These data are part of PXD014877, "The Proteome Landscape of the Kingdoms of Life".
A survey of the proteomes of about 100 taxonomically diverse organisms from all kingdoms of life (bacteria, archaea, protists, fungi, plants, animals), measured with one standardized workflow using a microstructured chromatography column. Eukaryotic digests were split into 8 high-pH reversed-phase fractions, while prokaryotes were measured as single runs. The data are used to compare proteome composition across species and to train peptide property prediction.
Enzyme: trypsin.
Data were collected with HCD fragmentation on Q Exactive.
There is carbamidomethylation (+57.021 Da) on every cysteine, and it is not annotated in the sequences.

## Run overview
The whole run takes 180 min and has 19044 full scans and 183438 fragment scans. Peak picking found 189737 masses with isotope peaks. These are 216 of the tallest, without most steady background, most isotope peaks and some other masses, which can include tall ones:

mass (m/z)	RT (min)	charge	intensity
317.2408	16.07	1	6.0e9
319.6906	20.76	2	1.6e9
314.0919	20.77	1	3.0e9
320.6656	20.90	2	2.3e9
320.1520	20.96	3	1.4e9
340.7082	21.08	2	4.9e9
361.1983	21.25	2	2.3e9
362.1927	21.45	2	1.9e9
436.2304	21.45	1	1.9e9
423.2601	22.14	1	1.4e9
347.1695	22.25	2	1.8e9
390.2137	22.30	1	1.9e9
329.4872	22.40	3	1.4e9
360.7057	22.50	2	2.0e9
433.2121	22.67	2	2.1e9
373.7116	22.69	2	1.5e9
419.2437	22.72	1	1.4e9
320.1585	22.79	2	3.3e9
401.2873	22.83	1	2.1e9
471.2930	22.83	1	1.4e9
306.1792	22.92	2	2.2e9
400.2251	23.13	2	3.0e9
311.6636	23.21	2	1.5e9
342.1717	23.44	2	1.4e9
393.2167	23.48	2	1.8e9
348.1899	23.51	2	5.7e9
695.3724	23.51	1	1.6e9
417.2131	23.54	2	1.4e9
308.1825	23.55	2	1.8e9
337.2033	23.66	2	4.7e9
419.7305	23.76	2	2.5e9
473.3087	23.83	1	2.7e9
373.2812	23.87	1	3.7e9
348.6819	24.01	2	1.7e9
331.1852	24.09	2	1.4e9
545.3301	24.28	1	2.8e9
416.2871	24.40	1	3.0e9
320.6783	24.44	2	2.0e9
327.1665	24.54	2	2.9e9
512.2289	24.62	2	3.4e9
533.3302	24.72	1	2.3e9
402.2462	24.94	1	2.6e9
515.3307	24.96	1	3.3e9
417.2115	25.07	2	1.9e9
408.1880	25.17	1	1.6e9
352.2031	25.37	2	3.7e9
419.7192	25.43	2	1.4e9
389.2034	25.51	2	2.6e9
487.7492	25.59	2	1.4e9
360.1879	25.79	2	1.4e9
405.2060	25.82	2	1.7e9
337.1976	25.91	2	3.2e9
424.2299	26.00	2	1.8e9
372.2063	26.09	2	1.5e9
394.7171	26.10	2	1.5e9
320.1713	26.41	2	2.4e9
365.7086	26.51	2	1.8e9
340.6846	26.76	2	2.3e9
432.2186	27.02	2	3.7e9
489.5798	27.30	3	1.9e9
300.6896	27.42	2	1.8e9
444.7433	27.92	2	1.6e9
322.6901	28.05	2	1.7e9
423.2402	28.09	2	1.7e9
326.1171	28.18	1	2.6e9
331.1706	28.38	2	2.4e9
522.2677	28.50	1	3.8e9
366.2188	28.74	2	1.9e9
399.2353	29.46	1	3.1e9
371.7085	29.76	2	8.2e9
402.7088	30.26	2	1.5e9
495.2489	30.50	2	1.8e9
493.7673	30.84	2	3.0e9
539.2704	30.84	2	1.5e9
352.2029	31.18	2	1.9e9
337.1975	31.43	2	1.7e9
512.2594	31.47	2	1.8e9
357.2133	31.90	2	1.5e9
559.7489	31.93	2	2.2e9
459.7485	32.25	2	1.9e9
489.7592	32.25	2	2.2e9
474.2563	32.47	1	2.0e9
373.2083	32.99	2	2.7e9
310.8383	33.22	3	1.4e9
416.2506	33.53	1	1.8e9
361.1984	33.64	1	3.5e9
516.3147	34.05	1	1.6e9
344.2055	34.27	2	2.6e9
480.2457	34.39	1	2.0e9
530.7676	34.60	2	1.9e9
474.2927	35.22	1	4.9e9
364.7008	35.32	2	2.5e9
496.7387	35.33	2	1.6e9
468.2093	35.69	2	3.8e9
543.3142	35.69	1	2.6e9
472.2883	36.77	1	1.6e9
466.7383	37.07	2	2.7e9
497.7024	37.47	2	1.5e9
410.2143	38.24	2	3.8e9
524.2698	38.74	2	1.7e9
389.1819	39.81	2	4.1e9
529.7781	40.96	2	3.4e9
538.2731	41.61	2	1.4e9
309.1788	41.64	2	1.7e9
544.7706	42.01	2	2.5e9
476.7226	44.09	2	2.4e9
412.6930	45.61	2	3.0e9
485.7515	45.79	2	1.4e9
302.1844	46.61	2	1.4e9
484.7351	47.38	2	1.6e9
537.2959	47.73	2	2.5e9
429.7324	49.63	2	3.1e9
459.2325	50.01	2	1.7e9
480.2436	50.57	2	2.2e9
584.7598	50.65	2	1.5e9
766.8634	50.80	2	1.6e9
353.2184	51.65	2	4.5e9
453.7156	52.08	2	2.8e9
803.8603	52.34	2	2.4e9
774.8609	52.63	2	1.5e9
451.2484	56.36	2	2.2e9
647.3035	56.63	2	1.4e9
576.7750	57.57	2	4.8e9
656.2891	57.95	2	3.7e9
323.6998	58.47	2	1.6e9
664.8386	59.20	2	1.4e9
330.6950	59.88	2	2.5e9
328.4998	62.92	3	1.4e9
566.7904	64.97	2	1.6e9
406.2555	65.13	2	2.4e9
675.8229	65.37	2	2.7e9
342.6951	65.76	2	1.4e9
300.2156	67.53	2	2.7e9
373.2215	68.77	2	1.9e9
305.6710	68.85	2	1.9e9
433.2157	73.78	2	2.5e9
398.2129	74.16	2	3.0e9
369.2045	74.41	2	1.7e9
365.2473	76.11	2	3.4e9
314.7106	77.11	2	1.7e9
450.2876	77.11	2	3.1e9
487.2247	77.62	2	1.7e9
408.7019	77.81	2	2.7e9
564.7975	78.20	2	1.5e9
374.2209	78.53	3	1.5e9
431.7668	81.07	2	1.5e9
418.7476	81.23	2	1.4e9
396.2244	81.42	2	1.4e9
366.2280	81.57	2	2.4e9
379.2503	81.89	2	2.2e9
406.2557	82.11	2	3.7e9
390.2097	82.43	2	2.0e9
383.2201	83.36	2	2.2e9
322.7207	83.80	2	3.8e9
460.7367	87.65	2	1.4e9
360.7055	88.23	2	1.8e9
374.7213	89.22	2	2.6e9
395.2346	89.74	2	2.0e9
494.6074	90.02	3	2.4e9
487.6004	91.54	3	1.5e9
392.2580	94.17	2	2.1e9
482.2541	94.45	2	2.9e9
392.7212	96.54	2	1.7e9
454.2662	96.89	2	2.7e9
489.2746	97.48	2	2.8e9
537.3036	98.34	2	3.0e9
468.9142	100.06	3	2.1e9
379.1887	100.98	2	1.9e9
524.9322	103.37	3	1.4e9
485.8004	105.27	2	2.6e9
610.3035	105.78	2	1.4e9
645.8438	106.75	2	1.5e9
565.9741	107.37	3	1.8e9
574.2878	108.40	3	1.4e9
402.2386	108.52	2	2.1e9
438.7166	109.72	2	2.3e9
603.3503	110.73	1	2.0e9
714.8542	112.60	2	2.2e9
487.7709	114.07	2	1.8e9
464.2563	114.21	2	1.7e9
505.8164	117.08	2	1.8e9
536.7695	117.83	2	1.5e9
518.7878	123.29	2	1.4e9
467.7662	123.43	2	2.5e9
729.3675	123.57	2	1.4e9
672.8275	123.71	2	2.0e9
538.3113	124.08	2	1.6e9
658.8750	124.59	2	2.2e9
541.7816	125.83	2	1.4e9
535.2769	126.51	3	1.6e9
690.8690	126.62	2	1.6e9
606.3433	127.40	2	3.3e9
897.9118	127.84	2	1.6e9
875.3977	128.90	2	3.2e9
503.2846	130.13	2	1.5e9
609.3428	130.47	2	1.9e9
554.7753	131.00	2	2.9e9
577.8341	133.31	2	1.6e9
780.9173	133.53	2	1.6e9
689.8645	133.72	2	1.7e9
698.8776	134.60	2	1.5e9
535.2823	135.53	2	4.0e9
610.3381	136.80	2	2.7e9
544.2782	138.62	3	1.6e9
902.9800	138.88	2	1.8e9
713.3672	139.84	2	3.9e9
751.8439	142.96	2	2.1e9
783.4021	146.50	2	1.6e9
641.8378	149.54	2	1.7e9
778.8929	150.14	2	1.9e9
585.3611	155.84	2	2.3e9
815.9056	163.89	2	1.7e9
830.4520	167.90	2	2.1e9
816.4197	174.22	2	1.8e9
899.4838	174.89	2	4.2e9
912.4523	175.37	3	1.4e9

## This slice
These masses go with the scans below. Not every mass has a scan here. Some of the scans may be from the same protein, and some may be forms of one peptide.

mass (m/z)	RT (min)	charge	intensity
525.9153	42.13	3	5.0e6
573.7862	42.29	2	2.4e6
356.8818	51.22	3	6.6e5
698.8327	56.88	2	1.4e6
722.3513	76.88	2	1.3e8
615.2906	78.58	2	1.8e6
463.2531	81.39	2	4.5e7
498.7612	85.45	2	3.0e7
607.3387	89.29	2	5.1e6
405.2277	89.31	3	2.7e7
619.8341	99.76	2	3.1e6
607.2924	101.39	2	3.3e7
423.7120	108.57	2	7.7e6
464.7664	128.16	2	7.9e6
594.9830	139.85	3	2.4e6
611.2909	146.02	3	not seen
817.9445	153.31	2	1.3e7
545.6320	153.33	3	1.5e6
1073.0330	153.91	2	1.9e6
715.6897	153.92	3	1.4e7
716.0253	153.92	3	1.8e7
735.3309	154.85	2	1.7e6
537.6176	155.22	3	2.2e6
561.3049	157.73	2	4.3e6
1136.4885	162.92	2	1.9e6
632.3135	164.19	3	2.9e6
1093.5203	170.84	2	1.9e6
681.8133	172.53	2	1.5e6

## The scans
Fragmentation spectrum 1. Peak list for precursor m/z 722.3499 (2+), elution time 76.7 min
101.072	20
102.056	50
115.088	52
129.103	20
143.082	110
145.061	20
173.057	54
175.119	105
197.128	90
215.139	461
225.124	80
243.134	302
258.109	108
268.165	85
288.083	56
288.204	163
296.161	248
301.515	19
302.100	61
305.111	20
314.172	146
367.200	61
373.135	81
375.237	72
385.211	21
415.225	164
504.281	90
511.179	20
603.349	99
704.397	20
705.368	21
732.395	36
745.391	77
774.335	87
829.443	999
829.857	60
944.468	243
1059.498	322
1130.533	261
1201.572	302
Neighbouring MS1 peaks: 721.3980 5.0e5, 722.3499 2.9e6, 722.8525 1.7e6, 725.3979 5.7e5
Ions assigned: 102.056: a1, 115.088: AA-CO internal, 143.082: AA internal, 175.119: y1, 215.139: a2, 225.124: b2-H2O, 243.134: b2, 258.109: AAD internal, 296.161: b3-H2O, 302.100: ADD internal, 314.172: b3, 367.200: b4-H2O, 373.135: AADD internal, 375.237: y3, 385.211: b4, 415.225: y7²⁺, 504.281: y4, 603.349: y5, 732.395: y6, 829.443: y7, 944.468: y8, 1059.498: y9, 1130.533: y10, 1201.572: y11
Proposed sequence: ELAADDPEVETVR
Confidence in the match: confident, 99%

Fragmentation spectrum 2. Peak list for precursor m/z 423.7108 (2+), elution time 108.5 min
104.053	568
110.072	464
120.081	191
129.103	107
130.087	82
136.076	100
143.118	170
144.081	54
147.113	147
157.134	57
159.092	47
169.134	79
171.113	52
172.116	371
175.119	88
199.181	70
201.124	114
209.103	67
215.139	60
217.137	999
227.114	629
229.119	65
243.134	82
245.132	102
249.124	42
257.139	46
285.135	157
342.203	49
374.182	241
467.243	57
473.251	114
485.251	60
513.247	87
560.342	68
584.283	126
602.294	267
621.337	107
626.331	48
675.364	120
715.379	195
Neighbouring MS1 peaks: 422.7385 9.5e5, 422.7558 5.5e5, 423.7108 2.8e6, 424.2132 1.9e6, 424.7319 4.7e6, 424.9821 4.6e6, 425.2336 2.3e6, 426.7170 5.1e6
Ions assigned: 104.053: M immonium, 175.119: y1, 217.137: a2, 245.132: b2, 374.182: b3, 473.251: y4, 584.283: y5-H2O, 602.294: y5, 715.379: y6
Proposed sequence: MLENSPR
Confidence in the match: probable, 90%

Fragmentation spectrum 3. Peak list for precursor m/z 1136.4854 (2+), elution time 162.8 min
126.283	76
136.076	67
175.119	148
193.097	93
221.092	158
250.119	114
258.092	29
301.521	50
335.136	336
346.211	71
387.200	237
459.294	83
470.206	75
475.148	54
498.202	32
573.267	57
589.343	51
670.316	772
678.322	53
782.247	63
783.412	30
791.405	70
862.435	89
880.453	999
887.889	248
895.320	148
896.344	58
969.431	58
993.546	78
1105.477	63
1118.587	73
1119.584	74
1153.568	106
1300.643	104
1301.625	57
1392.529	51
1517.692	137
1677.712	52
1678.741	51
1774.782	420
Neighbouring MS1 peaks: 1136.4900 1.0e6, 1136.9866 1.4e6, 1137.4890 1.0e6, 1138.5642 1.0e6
Ions assigned: 136.076: Y immonium, 175.119: y1, 193.097: a2, 221.092: b2, 258.092: PC internal, 335.136: b3, 387.200: y3, 470.206: a4, 498.202: b4, 573.267: y5, 670.316: y6, 782.247: PCGCFC internal, 783.412: y7, 862.435: y8-H2O, 880.453: y8, 887.889: y15²⁺, 969.431: y16²⁺, 993.546: y9, 1153.568: y10, 1300.643: y11, 1392.529: b11, 1517.692: y13, 1677.712: y14, 1774.782: y15
Proposed sequence: GYNYPCGCFCIPLPGEPDR
Confidence in the match: confident, 99%

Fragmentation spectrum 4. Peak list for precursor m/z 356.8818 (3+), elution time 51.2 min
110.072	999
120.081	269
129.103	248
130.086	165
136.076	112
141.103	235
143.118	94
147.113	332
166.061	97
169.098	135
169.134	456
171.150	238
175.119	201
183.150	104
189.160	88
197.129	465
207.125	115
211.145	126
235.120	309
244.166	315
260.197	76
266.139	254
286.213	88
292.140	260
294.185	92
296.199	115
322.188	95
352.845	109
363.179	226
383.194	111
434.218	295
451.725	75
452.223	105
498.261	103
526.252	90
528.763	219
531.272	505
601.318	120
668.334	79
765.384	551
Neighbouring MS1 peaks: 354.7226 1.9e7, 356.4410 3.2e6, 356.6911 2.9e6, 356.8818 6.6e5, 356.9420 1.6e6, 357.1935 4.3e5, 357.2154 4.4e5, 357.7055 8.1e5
Ions assigned: 129.103: y1-H2O, 130.086: y1-NH3, 147.113: y1, 169.134: a2, 197.129: b2, 260.197: y2, 296.199: b3, 526.252: b5
Proposed sequence: VPVDDGLILK
Confidence in the match: probable, 85%

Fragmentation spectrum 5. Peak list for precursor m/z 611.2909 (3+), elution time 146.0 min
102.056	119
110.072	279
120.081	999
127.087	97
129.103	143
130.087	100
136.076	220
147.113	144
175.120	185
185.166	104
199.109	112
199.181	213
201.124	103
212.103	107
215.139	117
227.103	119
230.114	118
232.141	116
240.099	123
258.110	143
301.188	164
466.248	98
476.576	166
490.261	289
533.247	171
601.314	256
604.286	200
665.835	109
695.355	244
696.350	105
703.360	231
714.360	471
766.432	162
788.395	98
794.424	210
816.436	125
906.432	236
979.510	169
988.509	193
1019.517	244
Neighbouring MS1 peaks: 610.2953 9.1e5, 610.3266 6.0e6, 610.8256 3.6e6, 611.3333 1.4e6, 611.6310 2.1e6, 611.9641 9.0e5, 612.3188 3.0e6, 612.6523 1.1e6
Ions assigned: 102.056: E immonium, 110.072: H immonium, 120.081: F immonium, 175.120: y1, 199.109: PE-CO internal, 227.103: PE internal, 230.114: a2, 240.099: b2-H2O, 258.110: b2, 466.248: y7²⁺, 476.576: y13³⁺, 601.314: y11²⁺, 665.835: y12²⁺, 695.355: y5, 714.360: y13²⁺, 794.424: y6, 988.509: y8
Proposed sequence: QEFPEGGVGHVEMLFR
Confidence in the match: probable, 90%

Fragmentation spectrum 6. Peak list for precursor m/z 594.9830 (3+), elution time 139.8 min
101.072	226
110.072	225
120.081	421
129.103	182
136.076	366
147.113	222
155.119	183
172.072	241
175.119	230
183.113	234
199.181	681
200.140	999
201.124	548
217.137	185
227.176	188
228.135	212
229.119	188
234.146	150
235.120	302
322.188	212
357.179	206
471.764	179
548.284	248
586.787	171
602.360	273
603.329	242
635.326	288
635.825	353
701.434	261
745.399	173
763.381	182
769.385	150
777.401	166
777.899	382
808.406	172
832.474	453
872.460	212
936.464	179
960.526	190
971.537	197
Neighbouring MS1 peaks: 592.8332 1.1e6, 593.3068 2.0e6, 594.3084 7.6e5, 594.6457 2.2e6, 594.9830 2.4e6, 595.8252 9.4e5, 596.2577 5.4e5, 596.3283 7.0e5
Ions assigned: 101.072: Q immonium, 110.072: H immonium, 120.081: F immonium, 175.119: y1, 200.140: a2, 228.135: b2, 322.188: y2, 548.284: y4, 603.329: y10-CH4SO²⁺, 635.326: y10²⁺, 635.825: y10²⁺ 13C, 745.399: y13-CH4SO²⁺, 777.401: y13²⁺, 777.899: y13²⁺ 13C, 808.406: y6, 872.460: y7-CH4SO, 936.464: y7, 971.537: y8-CH4SO
Proposed sequence: NLGNLPHVQLM(ox)PEFR picked at isotope +2
Confidence in the match: probable, 90%

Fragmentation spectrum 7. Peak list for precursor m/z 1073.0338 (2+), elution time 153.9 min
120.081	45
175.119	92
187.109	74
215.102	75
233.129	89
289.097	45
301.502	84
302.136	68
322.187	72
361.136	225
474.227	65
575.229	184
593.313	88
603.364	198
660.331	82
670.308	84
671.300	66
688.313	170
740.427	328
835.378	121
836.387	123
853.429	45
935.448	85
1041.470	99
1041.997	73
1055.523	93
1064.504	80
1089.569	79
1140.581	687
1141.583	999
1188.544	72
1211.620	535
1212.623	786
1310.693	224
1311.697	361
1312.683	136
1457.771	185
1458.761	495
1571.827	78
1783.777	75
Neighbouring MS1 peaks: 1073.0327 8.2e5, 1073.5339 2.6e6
Ions assigned: 120.081: F immonium, 175.119: y1, 187.109: a2, 215.102: b2, 302.136: b3, 322.187: y2, 361.136: STGD internal, 575.229: b6, 603.364: y5, 670.308: b7-H2O, 688.313: b7, 740.427: y6, 835.378: b8, 836.387: b8 13C, 1064.504: precursor-NH3²⁺, 1140.581: y10, 1211.620: y11, 1212.623: y11 13C, 1310.693: y12, 1457.771: y13
Proposed sequence: DVSTGDIFVAPSTDHPALFR
Confidence in the match: confident, 99%

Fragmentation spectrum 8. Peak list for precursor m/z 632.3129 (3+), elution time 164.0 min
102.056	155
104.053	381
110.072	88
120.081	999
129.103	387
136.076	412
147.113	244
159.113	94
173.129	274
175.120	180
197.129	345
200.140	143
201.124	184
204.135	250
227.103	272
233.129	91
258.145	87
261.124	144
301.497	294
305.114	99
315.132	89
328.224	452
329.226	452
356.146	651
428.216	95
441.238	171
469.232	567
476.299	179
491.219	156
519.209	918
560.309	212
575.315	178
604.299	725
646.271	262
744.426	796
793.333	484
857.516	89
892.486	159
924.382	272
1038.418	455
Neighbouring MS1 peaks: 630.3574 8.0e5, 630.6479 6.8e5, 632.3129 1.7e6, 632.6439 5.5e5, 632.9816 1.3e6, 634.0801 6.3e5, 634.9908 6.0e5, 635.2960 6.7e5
Ions assigned: 102.056: E immonium, 104.053: M immonium, 120.081: F immonium, 129.103: y1-H2O, 147.113: y1, 159.113: y3²⁺, 204.135: y2, 258.145: b2, 315.132: ANE internal, 428.216: IANE internal, 560.309: y5, 646.271: b6, 744.426: y7, 793.333: b7, 857.516: y8, 924.382: b8, 1038.418: b9
Proposed sequence: KEGDSEFMNIIANEIGK
Confidence in the match: confident, 99%

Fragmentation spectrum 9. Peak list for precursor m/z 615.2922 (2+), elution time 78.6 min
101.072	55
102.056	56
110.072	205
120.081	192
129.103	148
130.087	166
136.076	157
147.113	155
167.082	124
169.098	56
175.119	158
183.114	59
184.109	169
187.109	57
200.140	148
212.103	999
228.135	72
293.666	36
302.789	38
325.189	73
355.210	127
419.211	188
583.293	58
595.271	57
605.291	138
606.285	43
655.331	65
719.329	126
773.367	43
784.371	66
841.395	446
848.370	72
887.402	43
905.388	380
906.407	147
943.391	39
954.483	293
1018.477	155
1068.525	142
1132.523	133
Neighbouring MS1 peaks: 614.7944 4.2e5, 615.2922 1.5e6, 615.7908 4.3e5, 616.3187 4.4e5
Ions assigned: 102.056: E immonium, 175.119: y1, 184.109: a2, 200.140: NI-CO internal, 212.103: b2, 228.135: NI internal, 325.189: b3, 355.210: y3-CH4SO, 419.211: y3, 583.293: precursor-CH4SO²⁺, 605.291: y4, 606.285: precursor-H2O²⁺, 655.331: y5-CH4SO, 719.329: y5, 784.371: y6-CH4SO, 841.395: y7-CH4SO, 848.370: y6, 905.388: y7, 954.483: y8-CH4SO, 1018.477: y8, 1068.525: y9-CH4SO, 1132.523: y9
Proposed sequence: PNIGENWPM(ox)R
Confidence in the match: confident, 99%

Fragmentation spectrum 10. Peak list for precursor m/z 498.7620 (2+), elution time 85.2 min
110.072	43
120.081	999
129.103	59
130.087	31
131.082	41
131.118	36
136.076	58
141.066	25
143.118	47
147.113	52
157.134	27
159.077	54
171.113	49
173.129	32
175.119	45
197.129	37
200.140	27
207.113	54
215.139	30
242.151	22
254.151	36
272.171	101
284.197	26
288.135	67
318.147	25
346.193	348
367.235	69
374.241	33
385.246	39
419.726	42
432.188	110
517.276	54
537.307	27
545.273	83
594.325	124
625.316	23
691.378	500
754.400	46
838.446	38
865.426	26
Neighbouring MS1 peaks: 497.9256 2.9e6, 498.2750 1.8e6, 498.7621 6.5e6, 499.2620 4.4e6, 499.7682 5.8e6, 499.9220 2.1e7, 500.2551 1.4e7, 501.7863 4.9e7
Ions assigned: 120.081: F immonium, 129.103: y1-H2O, 130.087: y1-NH3, 131.082: a2, 136.076: Y immonium, 141.066: b2-H2O, 147.113: y1, 159.077: b2, 288.135: b3-H2O, 318.147: PGY internal, 346.193: y6²⁺, 374.241: y3, 419.726: y7²⁺, 432.188: PGYN internal, 537.307: y4, 545.273: PGYNI internal, 594.325: y5, 691.378: y6, 838.446: y7
Proposed sequence: ASFPGYNIK
Confidence in the match: confident, 99%

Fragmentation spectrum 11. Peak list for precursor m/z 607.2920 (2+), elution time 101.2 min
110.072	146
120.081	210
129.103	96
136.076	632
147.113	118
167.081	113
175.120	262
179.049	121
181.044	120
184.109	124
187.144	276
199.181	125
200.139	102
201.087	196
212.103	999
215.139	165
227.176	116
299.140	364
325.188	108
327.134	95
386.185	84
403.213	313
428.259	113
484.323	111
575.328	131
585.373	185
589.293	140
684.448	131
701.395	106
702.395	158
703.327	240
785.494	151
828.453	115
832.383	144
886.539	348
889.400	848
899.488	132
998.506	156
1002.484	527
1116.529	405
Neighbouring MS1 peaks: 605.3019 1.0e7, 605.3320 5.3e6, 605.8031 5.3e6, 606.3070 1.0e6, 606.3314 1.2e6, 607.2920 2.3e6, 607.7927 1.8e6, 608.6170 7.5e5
Compared with scan 9, the neutral mass is about 16.00 Da lighter. The peaks in common include scan 9's b2, b3 and y1. Moved by the same mass: scan 9's y3 to 403.213, y4 to 589.293, y6 to 832.383, y7 to 889.400, y8 to 1002.484.
Ions assigned: 175.120: y1, 184.109: a2, 212.103: b2, 325.188: b3, 386.185: y3-NH3, 403.213: y3, 589.293: y4, 832.383: y6, 889.400: y7, 1002.484: y8, 1116.529: y9
Proposed sequence: PNIGENWPMR
Confidence in the match: confident, 99%

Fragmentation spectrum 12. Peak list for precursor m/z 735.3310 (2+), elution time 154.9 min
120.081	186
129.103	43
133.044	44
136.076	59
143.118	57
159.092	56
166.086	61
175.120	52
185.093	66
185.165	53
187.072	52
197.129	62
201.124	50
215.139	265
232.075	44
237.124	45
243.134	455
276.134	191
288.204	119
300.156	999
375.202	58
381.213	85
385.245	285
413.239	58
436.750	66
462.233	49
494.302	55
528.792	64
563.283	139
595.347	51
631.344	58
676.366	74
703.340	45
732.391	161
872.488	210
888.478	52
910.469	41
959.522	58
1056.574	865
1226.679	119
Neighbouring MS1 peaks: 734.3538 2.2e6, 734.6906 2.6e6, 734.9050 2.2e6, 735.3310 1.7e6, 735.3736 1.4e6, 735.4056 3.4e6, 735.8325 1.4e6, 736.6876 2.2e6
Ions assigned: 120.081: F immonium, 133.044: C(cam) immonium, 166.086: y1, 237.124: y2, 276.134: b2, 375.202: b3, 703.340: b7
Proposed sequence: FQVPSGSPCICAF
Confidence in the match: probable, 85%

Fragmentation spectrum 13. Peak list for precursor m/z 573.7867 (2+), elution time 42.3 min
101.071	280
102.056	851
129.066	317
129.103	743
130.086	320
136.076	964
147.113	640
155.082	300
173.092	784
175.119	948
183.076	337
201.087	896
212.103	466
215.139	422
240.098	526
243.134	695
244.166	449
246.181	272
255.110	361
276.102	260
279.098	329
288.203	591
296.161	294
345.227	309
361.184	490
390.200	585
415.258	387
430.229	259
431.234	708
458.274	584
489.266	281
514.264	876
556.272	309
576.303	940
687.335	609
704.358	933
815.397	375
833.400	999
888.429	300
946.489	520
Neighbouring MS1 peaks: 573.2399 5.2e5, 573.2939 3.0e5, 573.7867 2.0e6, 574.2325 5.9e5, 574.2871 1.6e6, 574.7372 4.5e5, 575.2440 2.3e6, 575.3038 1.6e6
Ions assigned: 101.071: Q immonium, 102.056: a1, 129.103: y1-H2O, 130.086: y1-NH3, 147.113: y1, 173.092: a2, 183.076: b2-H2O, 201.087: b2, 215.139: LE-CO internal, 243.134: LE internal, 296.161: b3-H2O, 390.200: y3, 489.266: y4, 576.303: y5, 687.335: y6-NH3, 704.358: y6, 815.397: y7-H2O, 833.400: y7, 946.489: y8
Proposed sequence: EALEQSVNEK
Confidence in the match: confident, 99%

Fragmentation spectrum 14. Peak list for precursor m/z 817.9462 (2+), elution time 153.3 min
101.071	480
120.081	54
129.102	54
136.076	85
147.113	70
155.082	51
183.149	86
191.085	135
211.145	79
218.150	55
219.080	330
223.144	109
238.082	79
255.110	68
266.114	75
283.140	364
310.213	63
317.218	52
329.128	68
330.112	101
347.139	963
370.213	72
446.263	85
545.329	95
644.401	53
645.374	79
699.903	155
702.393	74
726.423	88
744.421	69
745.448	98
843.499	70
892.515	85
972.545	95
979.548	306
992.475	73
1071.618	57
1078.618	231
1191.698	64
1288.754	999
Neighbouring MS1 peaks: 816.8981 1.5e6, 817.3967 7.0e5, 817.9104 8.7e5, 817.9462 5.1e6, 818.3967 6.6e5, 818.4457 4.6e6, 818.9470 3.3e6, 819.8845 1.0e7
Ions assigned: 101.071: Q immonium, 120.081: F immonium, 129.102: y1-H2O, 147.113: y1, 155.082: b2-CH4SO, 183.149: PI-CO internal, 191.085: a2, 211.145: PI internal, 218.150: y2, 219.080: b2, 283.140: b3-CH4SO, 310.213: PIV internal, 317.218: y3, 329.128: b3-H2O, 330.112: b3-NH3, 347.139: b3, 446.263: y4, 545.329: y5, 644.401: y6, 699.903: y13-H2O²⁺, 744.421: y14²⁺, 745.448: y7, 892.515: y8, 979.548: y9, 1078.618: y10, 1191.698: y11, 1288.754: y12
Proposed sequence: M(ox)AQPIVSFTVVEVAK
Confidence in the match: confident, 99%

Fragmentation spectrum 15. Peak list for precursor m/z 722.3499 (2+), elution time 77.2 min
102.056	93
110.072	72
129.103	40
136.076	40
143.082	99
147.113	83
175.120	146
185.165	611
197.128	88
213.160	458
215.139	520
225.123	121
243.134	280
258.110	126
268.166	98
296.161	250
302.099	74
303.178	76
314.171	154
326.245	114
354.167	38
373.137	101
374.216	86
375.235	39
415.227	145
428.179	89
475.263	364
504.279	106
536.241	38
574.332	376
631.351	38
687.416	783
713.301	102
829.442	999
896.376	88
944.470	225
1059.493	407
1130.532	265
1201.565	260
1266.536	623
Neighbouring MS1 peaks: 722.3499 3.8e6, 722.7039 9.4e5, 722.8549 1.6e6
Same precursor as scan 1. Recurring here: scan 1's y3, y4, y7, y7²⁺, y8, y9, y10 and y11.
Ions assigned: 102.056: a1, 143.082: AA internal, 175.120: y1, 215.139: a2, 225.123: b2-H2O, 243.134: b2, 258.110: AAD internal, 296.161: b3-H2O, 302.099: ADD internal, 314.171: b3, 373.137: AADD internal, 375.235: y3, 415.227: y7²⁺, 504.279: y4, 829.442: y7, 944.470: y8, 1059.493: y9, 1130.532: y10, 1201.565: y11
Proposed sequence: ELAADDPEVETVR
Confidence in the match: confident, 99%

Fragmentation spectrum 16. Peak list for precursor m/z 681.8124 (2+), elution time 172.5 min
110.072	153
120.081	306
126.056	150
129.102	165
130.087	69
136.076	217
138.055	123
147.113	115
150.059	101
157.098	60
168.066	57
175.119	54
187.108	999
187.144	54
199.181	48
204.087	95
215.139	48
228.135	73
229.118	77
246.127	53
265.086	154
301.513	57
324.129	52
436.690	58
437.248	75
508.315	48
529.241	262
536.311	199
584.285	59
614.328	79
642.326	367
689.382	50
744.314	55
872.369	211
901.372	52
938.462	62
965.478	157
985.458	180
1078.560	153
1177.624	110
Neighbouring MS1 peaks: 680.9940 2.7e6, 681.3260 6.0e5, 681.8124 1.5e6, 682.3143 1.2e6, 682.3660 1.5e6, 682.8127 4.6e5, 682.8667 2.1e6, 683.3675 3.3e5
Ions assigned: 110.072: H immonium, 120.081: F immonium, 150.059: y1, 265.086: y2, 324.129: b3, 436.690: b7²⁺, 584.285: b5, 744.314: b6, 872.369: b7, 985.458: b8
Proposed sequence: EGHLFCQLLDM
Confidence in the match: confident, 99%

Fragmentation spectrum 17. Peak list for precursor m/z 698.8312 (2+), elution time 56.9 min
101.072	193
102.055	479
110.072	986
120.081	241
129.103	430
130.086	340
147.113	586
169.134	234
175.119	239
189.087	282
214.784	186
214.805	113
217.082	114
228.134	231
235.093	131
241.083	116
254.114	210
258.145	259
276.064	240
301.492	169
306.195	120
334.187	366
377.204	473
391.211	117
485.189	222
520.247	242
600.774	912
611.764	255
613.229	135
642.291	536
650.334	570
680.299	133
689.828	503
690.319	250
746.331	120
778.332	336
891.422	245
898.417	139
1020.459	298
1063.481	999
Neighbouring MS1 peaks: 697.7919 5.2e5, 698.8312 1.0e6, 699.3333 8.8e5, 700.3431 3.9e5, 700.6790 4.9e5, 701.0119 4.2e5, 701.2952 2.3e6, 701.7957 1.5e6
Ions assigned: 102.055: E immonium, 110.072: H immonium, 129.103: y1-H2O, 130.086: y1-NH3, 147.113: y1, 169.134: a2, 258.145: y2-H2O, 306.195: a3, 334.187: b3, 377.204: y3, 391.211: b4, 520.247: b5, 600.774: y10²⁺, 689.828: precursor-H2O²⁺, 690.319: precursor-NH3²⁺, 778.332: b7, 891.422: b8, 1020.459: b9, 1063.481: y9
Proposed sequence: (+26)-LGHGEEELETEK
Confidence in the match: unlikely, 25%

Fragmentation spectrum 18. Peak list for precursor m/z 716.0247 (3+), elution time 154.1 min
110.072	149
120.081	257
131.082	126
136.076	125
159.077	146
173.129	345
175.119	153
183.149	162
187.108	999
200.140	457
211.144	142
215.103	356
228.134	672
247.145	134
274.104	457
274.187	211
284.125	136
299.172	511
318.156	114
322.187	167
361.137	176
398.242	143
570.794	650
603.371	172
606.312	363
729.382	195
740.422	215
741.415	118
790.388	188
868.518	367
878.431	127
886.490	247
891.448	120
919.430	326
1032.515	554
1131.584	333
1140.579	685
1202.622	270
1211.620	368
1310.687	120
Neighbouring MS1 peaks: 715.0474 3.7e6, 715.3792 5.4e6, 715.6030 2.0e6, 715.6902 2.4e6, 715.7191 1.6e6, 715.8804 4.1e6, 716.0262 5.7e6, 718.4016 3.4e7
Ions assigned: 110.072: H immonium, 120.081: F immonium, 131.082: TG-CO internal, 159.077: TG internal, 175.119: y1, 187.108: a2, 215.103: b2, 247.145: FV internal, 274.104: TGD internal, 284.125: b3-H2O, 322.187: y2, 361.137: STGD internal, 570.794: y10²⁺, 606.312: y11²⁺, 729.382: y13²⁺, 740.422: y6, 1140.579: y10, 1211.620: y11, 1310.687: y12
Proposed sequence: DVSTGDIFVAPSTDHPALFR picked at isotope +1
Confidence in the match: probable, 90%

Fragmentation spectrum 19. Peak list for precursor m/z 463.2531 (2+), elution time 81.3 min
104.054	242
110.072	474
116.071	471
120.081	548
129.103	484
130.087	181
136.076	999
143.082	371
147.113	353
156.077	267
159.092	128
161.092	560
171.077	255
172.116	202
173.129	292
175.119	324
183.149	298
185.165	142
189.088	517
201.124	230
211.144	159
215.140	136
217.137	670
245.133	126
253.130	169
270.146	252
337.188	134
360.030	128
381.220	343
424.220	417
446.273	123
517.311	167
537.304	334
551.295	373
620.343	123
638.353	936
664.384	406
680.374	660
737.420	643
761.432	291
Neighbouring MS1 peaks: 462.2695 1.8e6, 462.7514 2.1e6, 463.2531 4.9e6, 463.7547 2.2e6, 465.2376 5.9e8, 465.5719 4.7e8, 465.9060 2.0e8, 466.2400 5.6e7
Ions assigned: 129.103: y1-H2O, 130.087: y1-NH3, 136.076: Y immonium, 147.113: y1, 161.092: a2, 171.077: b2-H2O, 189.088: b2, 537.304: y4, 737.420: y6
Proposed sequence: TSLSYLNK
Confidence in the match: unlikely, 35%
Runners-up: TSVSLYQK - unlikely, 20%

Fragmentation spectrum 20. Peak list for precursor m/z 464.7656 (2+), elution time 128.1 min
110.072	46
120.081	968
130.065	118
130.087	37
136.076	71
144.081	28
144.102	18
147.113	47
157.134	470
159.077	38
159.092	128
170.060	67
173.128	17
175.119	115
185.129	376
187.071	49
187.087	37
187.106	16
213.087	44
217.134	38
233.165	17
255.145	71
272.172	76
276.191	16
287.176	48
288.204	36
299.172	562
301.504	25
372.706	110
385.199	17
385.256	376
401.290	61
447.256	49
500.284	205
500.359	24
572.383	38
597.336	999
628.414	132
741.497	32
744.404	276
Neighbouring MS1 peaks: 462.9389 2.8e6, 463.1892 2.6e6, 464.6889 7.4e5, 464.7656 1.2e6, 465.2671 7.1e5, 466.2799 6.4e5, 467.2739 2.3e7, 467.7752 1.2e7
Ions assigned: 120.081: F immonium, 157.134: a2, 175.119: y1, 185.129: b2, 213.087: PD internal, 255.145: y2-NH3, 272.172: y2, 299.172: y5²⁺, 372.706: y6²⁺, 385.256: y3, 500.284: y4, 597.336: y5, 744.404: y6
Proposed sequence: ALFPDLPR
Confidence in the match: probable, 95%

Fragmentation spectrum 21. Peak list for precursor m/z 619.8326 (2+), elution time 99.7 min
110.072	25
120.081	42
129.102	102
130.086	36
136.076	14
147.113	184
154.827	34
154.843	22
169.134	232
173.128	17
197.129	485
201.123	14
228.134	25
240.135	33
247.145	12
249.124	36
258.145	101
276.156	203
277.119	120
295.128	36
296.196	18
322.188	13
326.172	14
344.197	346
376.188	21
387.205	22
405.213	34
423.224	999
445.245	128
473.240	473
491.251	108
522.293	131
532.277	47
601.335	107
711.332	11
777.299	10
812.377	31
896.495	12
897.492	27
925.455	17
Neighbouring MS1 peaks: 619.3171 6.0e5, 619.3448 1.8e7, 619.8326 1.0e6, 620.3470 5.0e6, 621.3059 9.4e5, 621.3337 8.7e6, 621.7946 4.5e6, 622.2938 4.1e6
Ions assigned: 129.102: y1-H2O, 130.086: y1-NH3, 136.076: Y immonium, 147.113: y1, 173.128: a2, 201.123: b2, 258.145: y2-NH3, 296.196: b3-H2O, 711.332: y6, 812.377: y7, 925.455: y8
Proposed sequence: ISILTTYN(deam)GQK
Confidence in the match: possible, 55%
Runners-up: ISILTTYNGQ(deam)K - unlikely, 30%

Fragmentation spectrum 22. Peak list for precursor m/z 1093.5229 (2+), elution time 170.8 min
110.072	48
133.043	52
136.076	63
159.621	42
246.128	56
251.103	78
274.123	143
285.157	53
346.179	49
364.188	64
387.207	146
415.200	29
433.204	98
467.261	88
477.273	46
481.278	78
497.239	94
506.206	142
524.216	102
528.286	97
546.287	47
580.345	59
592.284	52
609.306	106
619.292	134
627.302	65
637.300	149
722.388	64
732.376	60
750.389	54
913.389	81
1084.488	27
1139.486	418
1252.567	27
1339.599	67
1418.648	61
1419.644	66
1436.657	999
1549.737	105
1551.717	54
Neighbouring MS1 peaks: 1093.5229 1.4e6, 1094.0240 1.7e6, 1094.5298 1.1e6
Ions assigned: 133.043: C(cam) immonium, 136.076: Y immonium, 246.128: LC-CO internal, 251.103: b2, 274.123: LC internal, 346.179: b3-H2O, 364.188: b3, 387.207: LCL internal, 506.206: b4-H2O, 524.216: b4, 609.306: a5, 619.292: b5-H2O, 627.302: y5, 637.300: b5, 722.388: a6, 732.376: b6-H2O, 750.389: b6, 913.389: y8, 1139.486: y10, 1252.567: y11, 1339.599: y12, 1418.648: y13-H2O, 1419.644: y13-NH3, 1436.657: y13, 1549.737: y14
Proposed sequence: SYLCLLPSLPEGNDTSYEK
Confidence in the match: confident, 99%

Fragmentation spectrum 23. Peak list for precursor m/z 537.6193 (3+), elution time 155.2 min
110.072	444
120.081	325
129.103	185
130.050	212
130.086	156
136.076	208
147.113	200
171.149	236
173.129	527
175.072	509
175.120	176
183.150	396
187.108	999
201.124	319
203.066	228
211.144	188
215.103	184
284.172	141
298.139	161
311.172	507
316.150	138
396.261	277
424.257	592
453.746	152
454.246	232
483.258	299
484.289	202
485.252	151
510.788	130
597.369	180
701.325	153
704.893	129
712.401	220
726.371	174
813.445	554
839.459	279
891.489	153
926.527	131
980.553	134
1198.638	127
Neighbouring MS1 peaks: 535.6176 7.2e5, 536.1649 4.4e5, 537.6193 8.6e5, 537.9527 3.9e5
Ions assigned: 110.072: H immonium, 129.103: y1-H2O, 130.086: y1-NH3, 147.113: y1, 175.072: a2, 203.066: b2, 284.172: y2, 298.139: DLS-H2O internal, 316.150: DLS internal, 483.258: PLSNA internal, 484.289: y4, 597.369: y5, 704.893: y13²⁺, 712.401: y6, 813.445: y7, 926.527: y8, 980.553: y9-NH3, 1198.638: y11
Proposed sequence: DSPLSNALTDLSLHK
Confidence in the match: confident, 99%

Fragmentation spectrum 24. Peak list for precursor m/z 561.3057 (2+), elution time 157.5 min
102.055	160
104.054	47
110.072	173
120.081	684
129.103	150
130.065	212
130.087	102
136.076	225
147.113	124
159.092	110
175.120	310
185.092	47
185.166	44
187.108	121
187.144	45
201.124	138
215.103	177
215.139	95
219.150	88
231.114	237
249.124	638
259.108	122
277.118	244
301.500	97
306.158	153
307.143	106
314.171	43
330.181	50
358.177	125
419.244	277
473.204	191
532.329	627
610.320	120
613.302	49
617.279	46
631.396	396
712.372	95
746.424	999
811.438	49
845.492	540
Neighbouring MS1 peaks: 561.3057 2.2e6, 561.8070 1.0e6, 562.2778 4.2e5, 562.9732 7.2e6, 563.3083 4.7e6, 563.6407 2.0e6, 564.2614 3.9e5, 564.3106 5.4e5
Ions assigned: 102.055: a1, 104.054: M immonium, 120.081: F immonium, 175.120: y1, 187.108: VD-CO internal, 215.103: VD internal, 249.124: a2, 259.108: b2-H2O, 277.118: b2, 306.158: y2, 314.171: VDV internal, 358.177: b3-H2O, 419.244: y3, 473.204: b4-H2O, 532.329: y4, 631.396: y5, 746.424: y6, 845.492: y7
Proposed sequence: EFVDVILMR
Confidence in the match: confident, 99%

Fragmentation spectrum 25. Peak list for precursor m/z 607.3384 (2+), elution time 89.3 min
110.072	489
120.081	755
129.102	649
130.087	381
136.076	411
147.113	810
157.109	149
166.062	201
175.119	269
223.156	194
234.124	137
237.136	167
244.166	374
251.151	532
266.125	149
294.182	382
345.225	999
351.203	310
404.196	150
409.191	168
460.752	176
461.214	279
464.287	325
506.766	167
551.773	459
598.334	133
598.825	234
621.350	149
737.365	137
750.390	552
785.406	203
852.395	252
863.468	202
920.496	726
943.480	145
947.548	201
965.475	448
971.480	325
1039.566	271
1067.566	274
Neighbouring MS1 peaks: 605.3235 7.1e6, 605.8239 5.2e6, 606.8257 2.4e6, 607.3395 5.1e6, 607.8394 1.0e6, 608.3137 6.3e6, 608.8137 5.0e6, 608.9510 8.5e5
Ions assigned: 110.072: H immonium, 120.081: F immonium, 129.102: y1-H2O, 130.087: y1-NH3, 147.113: y1, 294.182: y2, 351.203: y3, 409.191: b3, 460.752: b8²⁺, 464.287: y4, 598.334: precursor-H2O²⁺, 598.825: precursor-NH3²⁺, 621.350: b5, 750.390: b6, 863.468: b7, 920.496: b8, 1039.566: y9-H2O, 1067.566: b9
Proposed sequence: RHDLVELGFK
Confidence in the match: confident, 98%
Probably mixed in: LHLDYIGPCK [z=2] - 251.151: b2, 404.196: y3, 461.214: y4, 737.365: y6, 852.395: y7, 965.475: y8

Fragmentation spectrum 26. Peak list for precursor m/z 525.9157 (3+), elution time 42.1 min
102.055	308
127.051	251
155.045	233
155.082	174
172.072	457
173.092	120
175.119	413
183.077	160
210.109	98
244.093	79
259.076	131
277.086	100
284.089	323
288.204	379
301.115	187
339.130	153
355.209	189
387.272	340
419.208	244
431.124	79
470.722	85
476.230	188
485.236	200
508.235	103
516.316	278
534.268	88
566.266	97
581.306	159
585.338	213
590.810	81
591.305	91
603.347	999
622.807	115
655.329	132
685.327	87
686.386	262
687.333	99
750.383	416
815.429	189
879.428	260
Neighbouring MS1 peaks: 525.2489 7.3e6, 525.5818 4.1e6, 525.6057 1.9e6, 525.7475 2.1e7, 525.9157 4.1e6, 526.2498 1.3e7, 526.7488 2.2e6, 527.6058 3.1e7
Ions assigned: 102.055: a1, 173.092: a2, 175.119: y1, 183.077: b2-H2O, 210.109: y3²⁺, 244.093: GGE internal, 355.209: y3-CH4SO, 419.208: y3, 476.230: b9-H2O²⁺, 485.236: b9²⁺, 534.268: y10-CH4SO²⁺, 566.266: y10²⁺, 581.306: b5-H2O, 590.810: y11-CH4SO²⁺, 622.807: y11²⁺, 655.329: y12-CH4SO²⁺, 685.327: y7-CH4SO, 687.333: y12²⁺
Proposed sequence: EAELRPESGGEPM(ox)R picked at isotope +2
Confidence in the match: probable, 85%

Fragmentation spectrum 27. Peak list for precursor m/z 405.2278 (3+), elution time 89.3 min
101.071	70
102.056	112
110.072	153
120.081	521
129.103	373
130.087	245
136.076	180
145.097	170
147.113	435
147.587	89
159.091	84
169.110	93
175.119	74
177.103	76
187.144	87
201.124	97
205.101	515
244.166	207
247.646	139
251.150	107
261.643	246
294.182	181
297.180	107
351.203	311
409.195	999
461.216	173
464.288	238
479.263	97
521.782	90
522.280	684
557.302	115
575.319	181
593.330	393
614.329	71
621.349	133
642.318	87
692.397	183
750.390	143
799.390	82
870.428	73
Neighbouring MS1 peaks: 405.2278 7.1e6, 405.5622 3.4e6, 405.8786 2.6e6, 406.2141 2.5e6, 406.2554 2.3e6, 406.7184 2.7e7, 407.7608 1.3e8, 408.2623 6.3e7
The same neutral mass as scan 25, in a different charge state and at about the same time. Shared peaks include that scan's b3, b5, b6, y1, y2, y3 and y4.
Ions assigned: 102.056: E immonium, 110.072: H immonium, 120.081: F immonium, 129.103: y1-H2O, 130.087: y1-NH3, 147.113: y1, 147.587: b2²⁺, 205.101: b3²⁺, 261.643: b4²⁺, 294.182: y2, 351.203: y3, 409.195: b3, 464.288: y4, 522.280: b4, 575.319: y5-H2O, 593.330: y5, 621.349: b5, 692.397: y6, 750.390: b6
Proposed sequence: RHDLVELGFK
Confidence in the match: confident, 99%

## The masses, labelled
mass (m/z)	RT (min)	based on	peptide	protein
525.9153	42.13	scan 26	EAELRPESGGEPM(ox)R picked at isotope +2	AARSD1
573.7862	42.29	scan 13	EALEQSVNEK	AARSD1
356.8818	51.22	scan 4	VPVDDGLILK	-
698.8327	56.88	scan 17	(+26)-LGHGEEELETEK (only a guess)	AQR, if the peptide is right
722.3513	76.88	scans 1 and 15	ELAADDPEVETVR	AARSD1
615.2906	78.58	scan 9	PNIGENWPM(ox)R	AQR
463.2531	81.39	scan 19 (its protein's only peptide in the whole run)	TSLSYLNK (only a guess)	YEL1, if the peptide is right (rests on one peptide)
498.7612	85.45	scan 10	ASFPGYNIK	AQR
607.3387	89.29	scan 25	RHDLVELGFK	AQR
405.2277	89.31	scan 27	RHDLVELGFK	AQR
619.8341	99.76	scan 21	ISILTTYN(deam)GQK (site uncertain)	AQR
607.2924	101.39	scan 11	PNIGENWPMR	AQR
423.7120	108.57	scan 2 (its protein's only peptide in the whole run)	MLENSPR	Pdxdc1 (rests on one peptide)
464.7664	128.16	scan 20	ALFPDLPR	THAP6
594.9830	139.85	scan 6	NLGNLPHVQLM(ox)PEFR picked at isotope +2	AQR
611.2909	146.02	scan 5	QEFPEGGVGHVEMLFR	WDR45B
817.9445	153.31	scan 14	M(ox)AQPIVSFTVVEVAK	AQR
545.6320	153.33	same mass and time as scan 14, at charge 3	M(ox)AQPIVSFTVVEVAK	AQR
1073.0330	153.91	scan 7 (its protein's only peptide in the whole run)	DVSTGDIFVAPSTDHPALFR	TRMU (rests on one peptide)
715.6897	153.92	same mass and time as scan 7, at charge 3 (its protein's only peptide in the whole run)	DVSTGDIFVAPSTDHPALFR	TRMU (rests on one peptide)
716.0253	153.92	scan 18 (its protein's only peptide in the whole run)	DVSTGDIFVAPSTDHPALFR picked at isotope +1	TRMU (rests on one peptide)
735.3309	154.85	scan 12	FQVPSGSPCICAF	WDR45B
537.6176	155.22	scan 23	DSPLSNALTDLSLHK	THAP6
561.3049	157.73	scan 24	EFVDVILMR	STARD5
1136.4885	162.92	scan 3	GYNYPCGCFCIPLPGEPDR	STARD5
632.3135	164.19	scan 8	KEGDSEFMNIIANEIGK	AARSD1
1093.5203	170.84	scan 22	SYLCLLPSLPEGNDTSYEK	AQR
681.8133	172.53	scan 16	EGHLFCQLLDM	AQR

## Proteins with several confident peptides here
- Scans 1, 8, 13, 15 and 26: 4 peptides of Alanyl-tRNA synthetase domain containing 1 (AARSD1, F1NC49). These scans cover residues 23-36, 149-158, 169-181 and 316-332 of its 409 residues.
- Scans 3 and 24: 2 peptides of StAR related lipid transfer domain containing 5 (STARD5, F1NPH6). These scans cover residues 112-120 and 148-166 of its 210 residues.
- Scans 5 and 12: 2 peptides of WD repeat domain phosphoinositide-interacting protein 3 (WDR45B, Q5ZL16). These scans cover residues 47-62 and 289-301 of its 344 residues.
- Scans 6, 9, 10, 11, 14, 16, 21, 22, 25 and 27: 8 peptides of RNA helicase aquarius (AQR, A0A8V0XHD1). These scans cover residues 347-357, 435-453, 563-587, 779-787, 1098-1107, 1205-1219 and 1276-1286 of its 1513 residues. Scan 17 may belong here too.
- Scans 20 and 23: 2 peptides of THAP domain containing 6 (THAP6, A0A8V0XF82). These scans cover residues 155-162 and 666-680 of its 858 residues.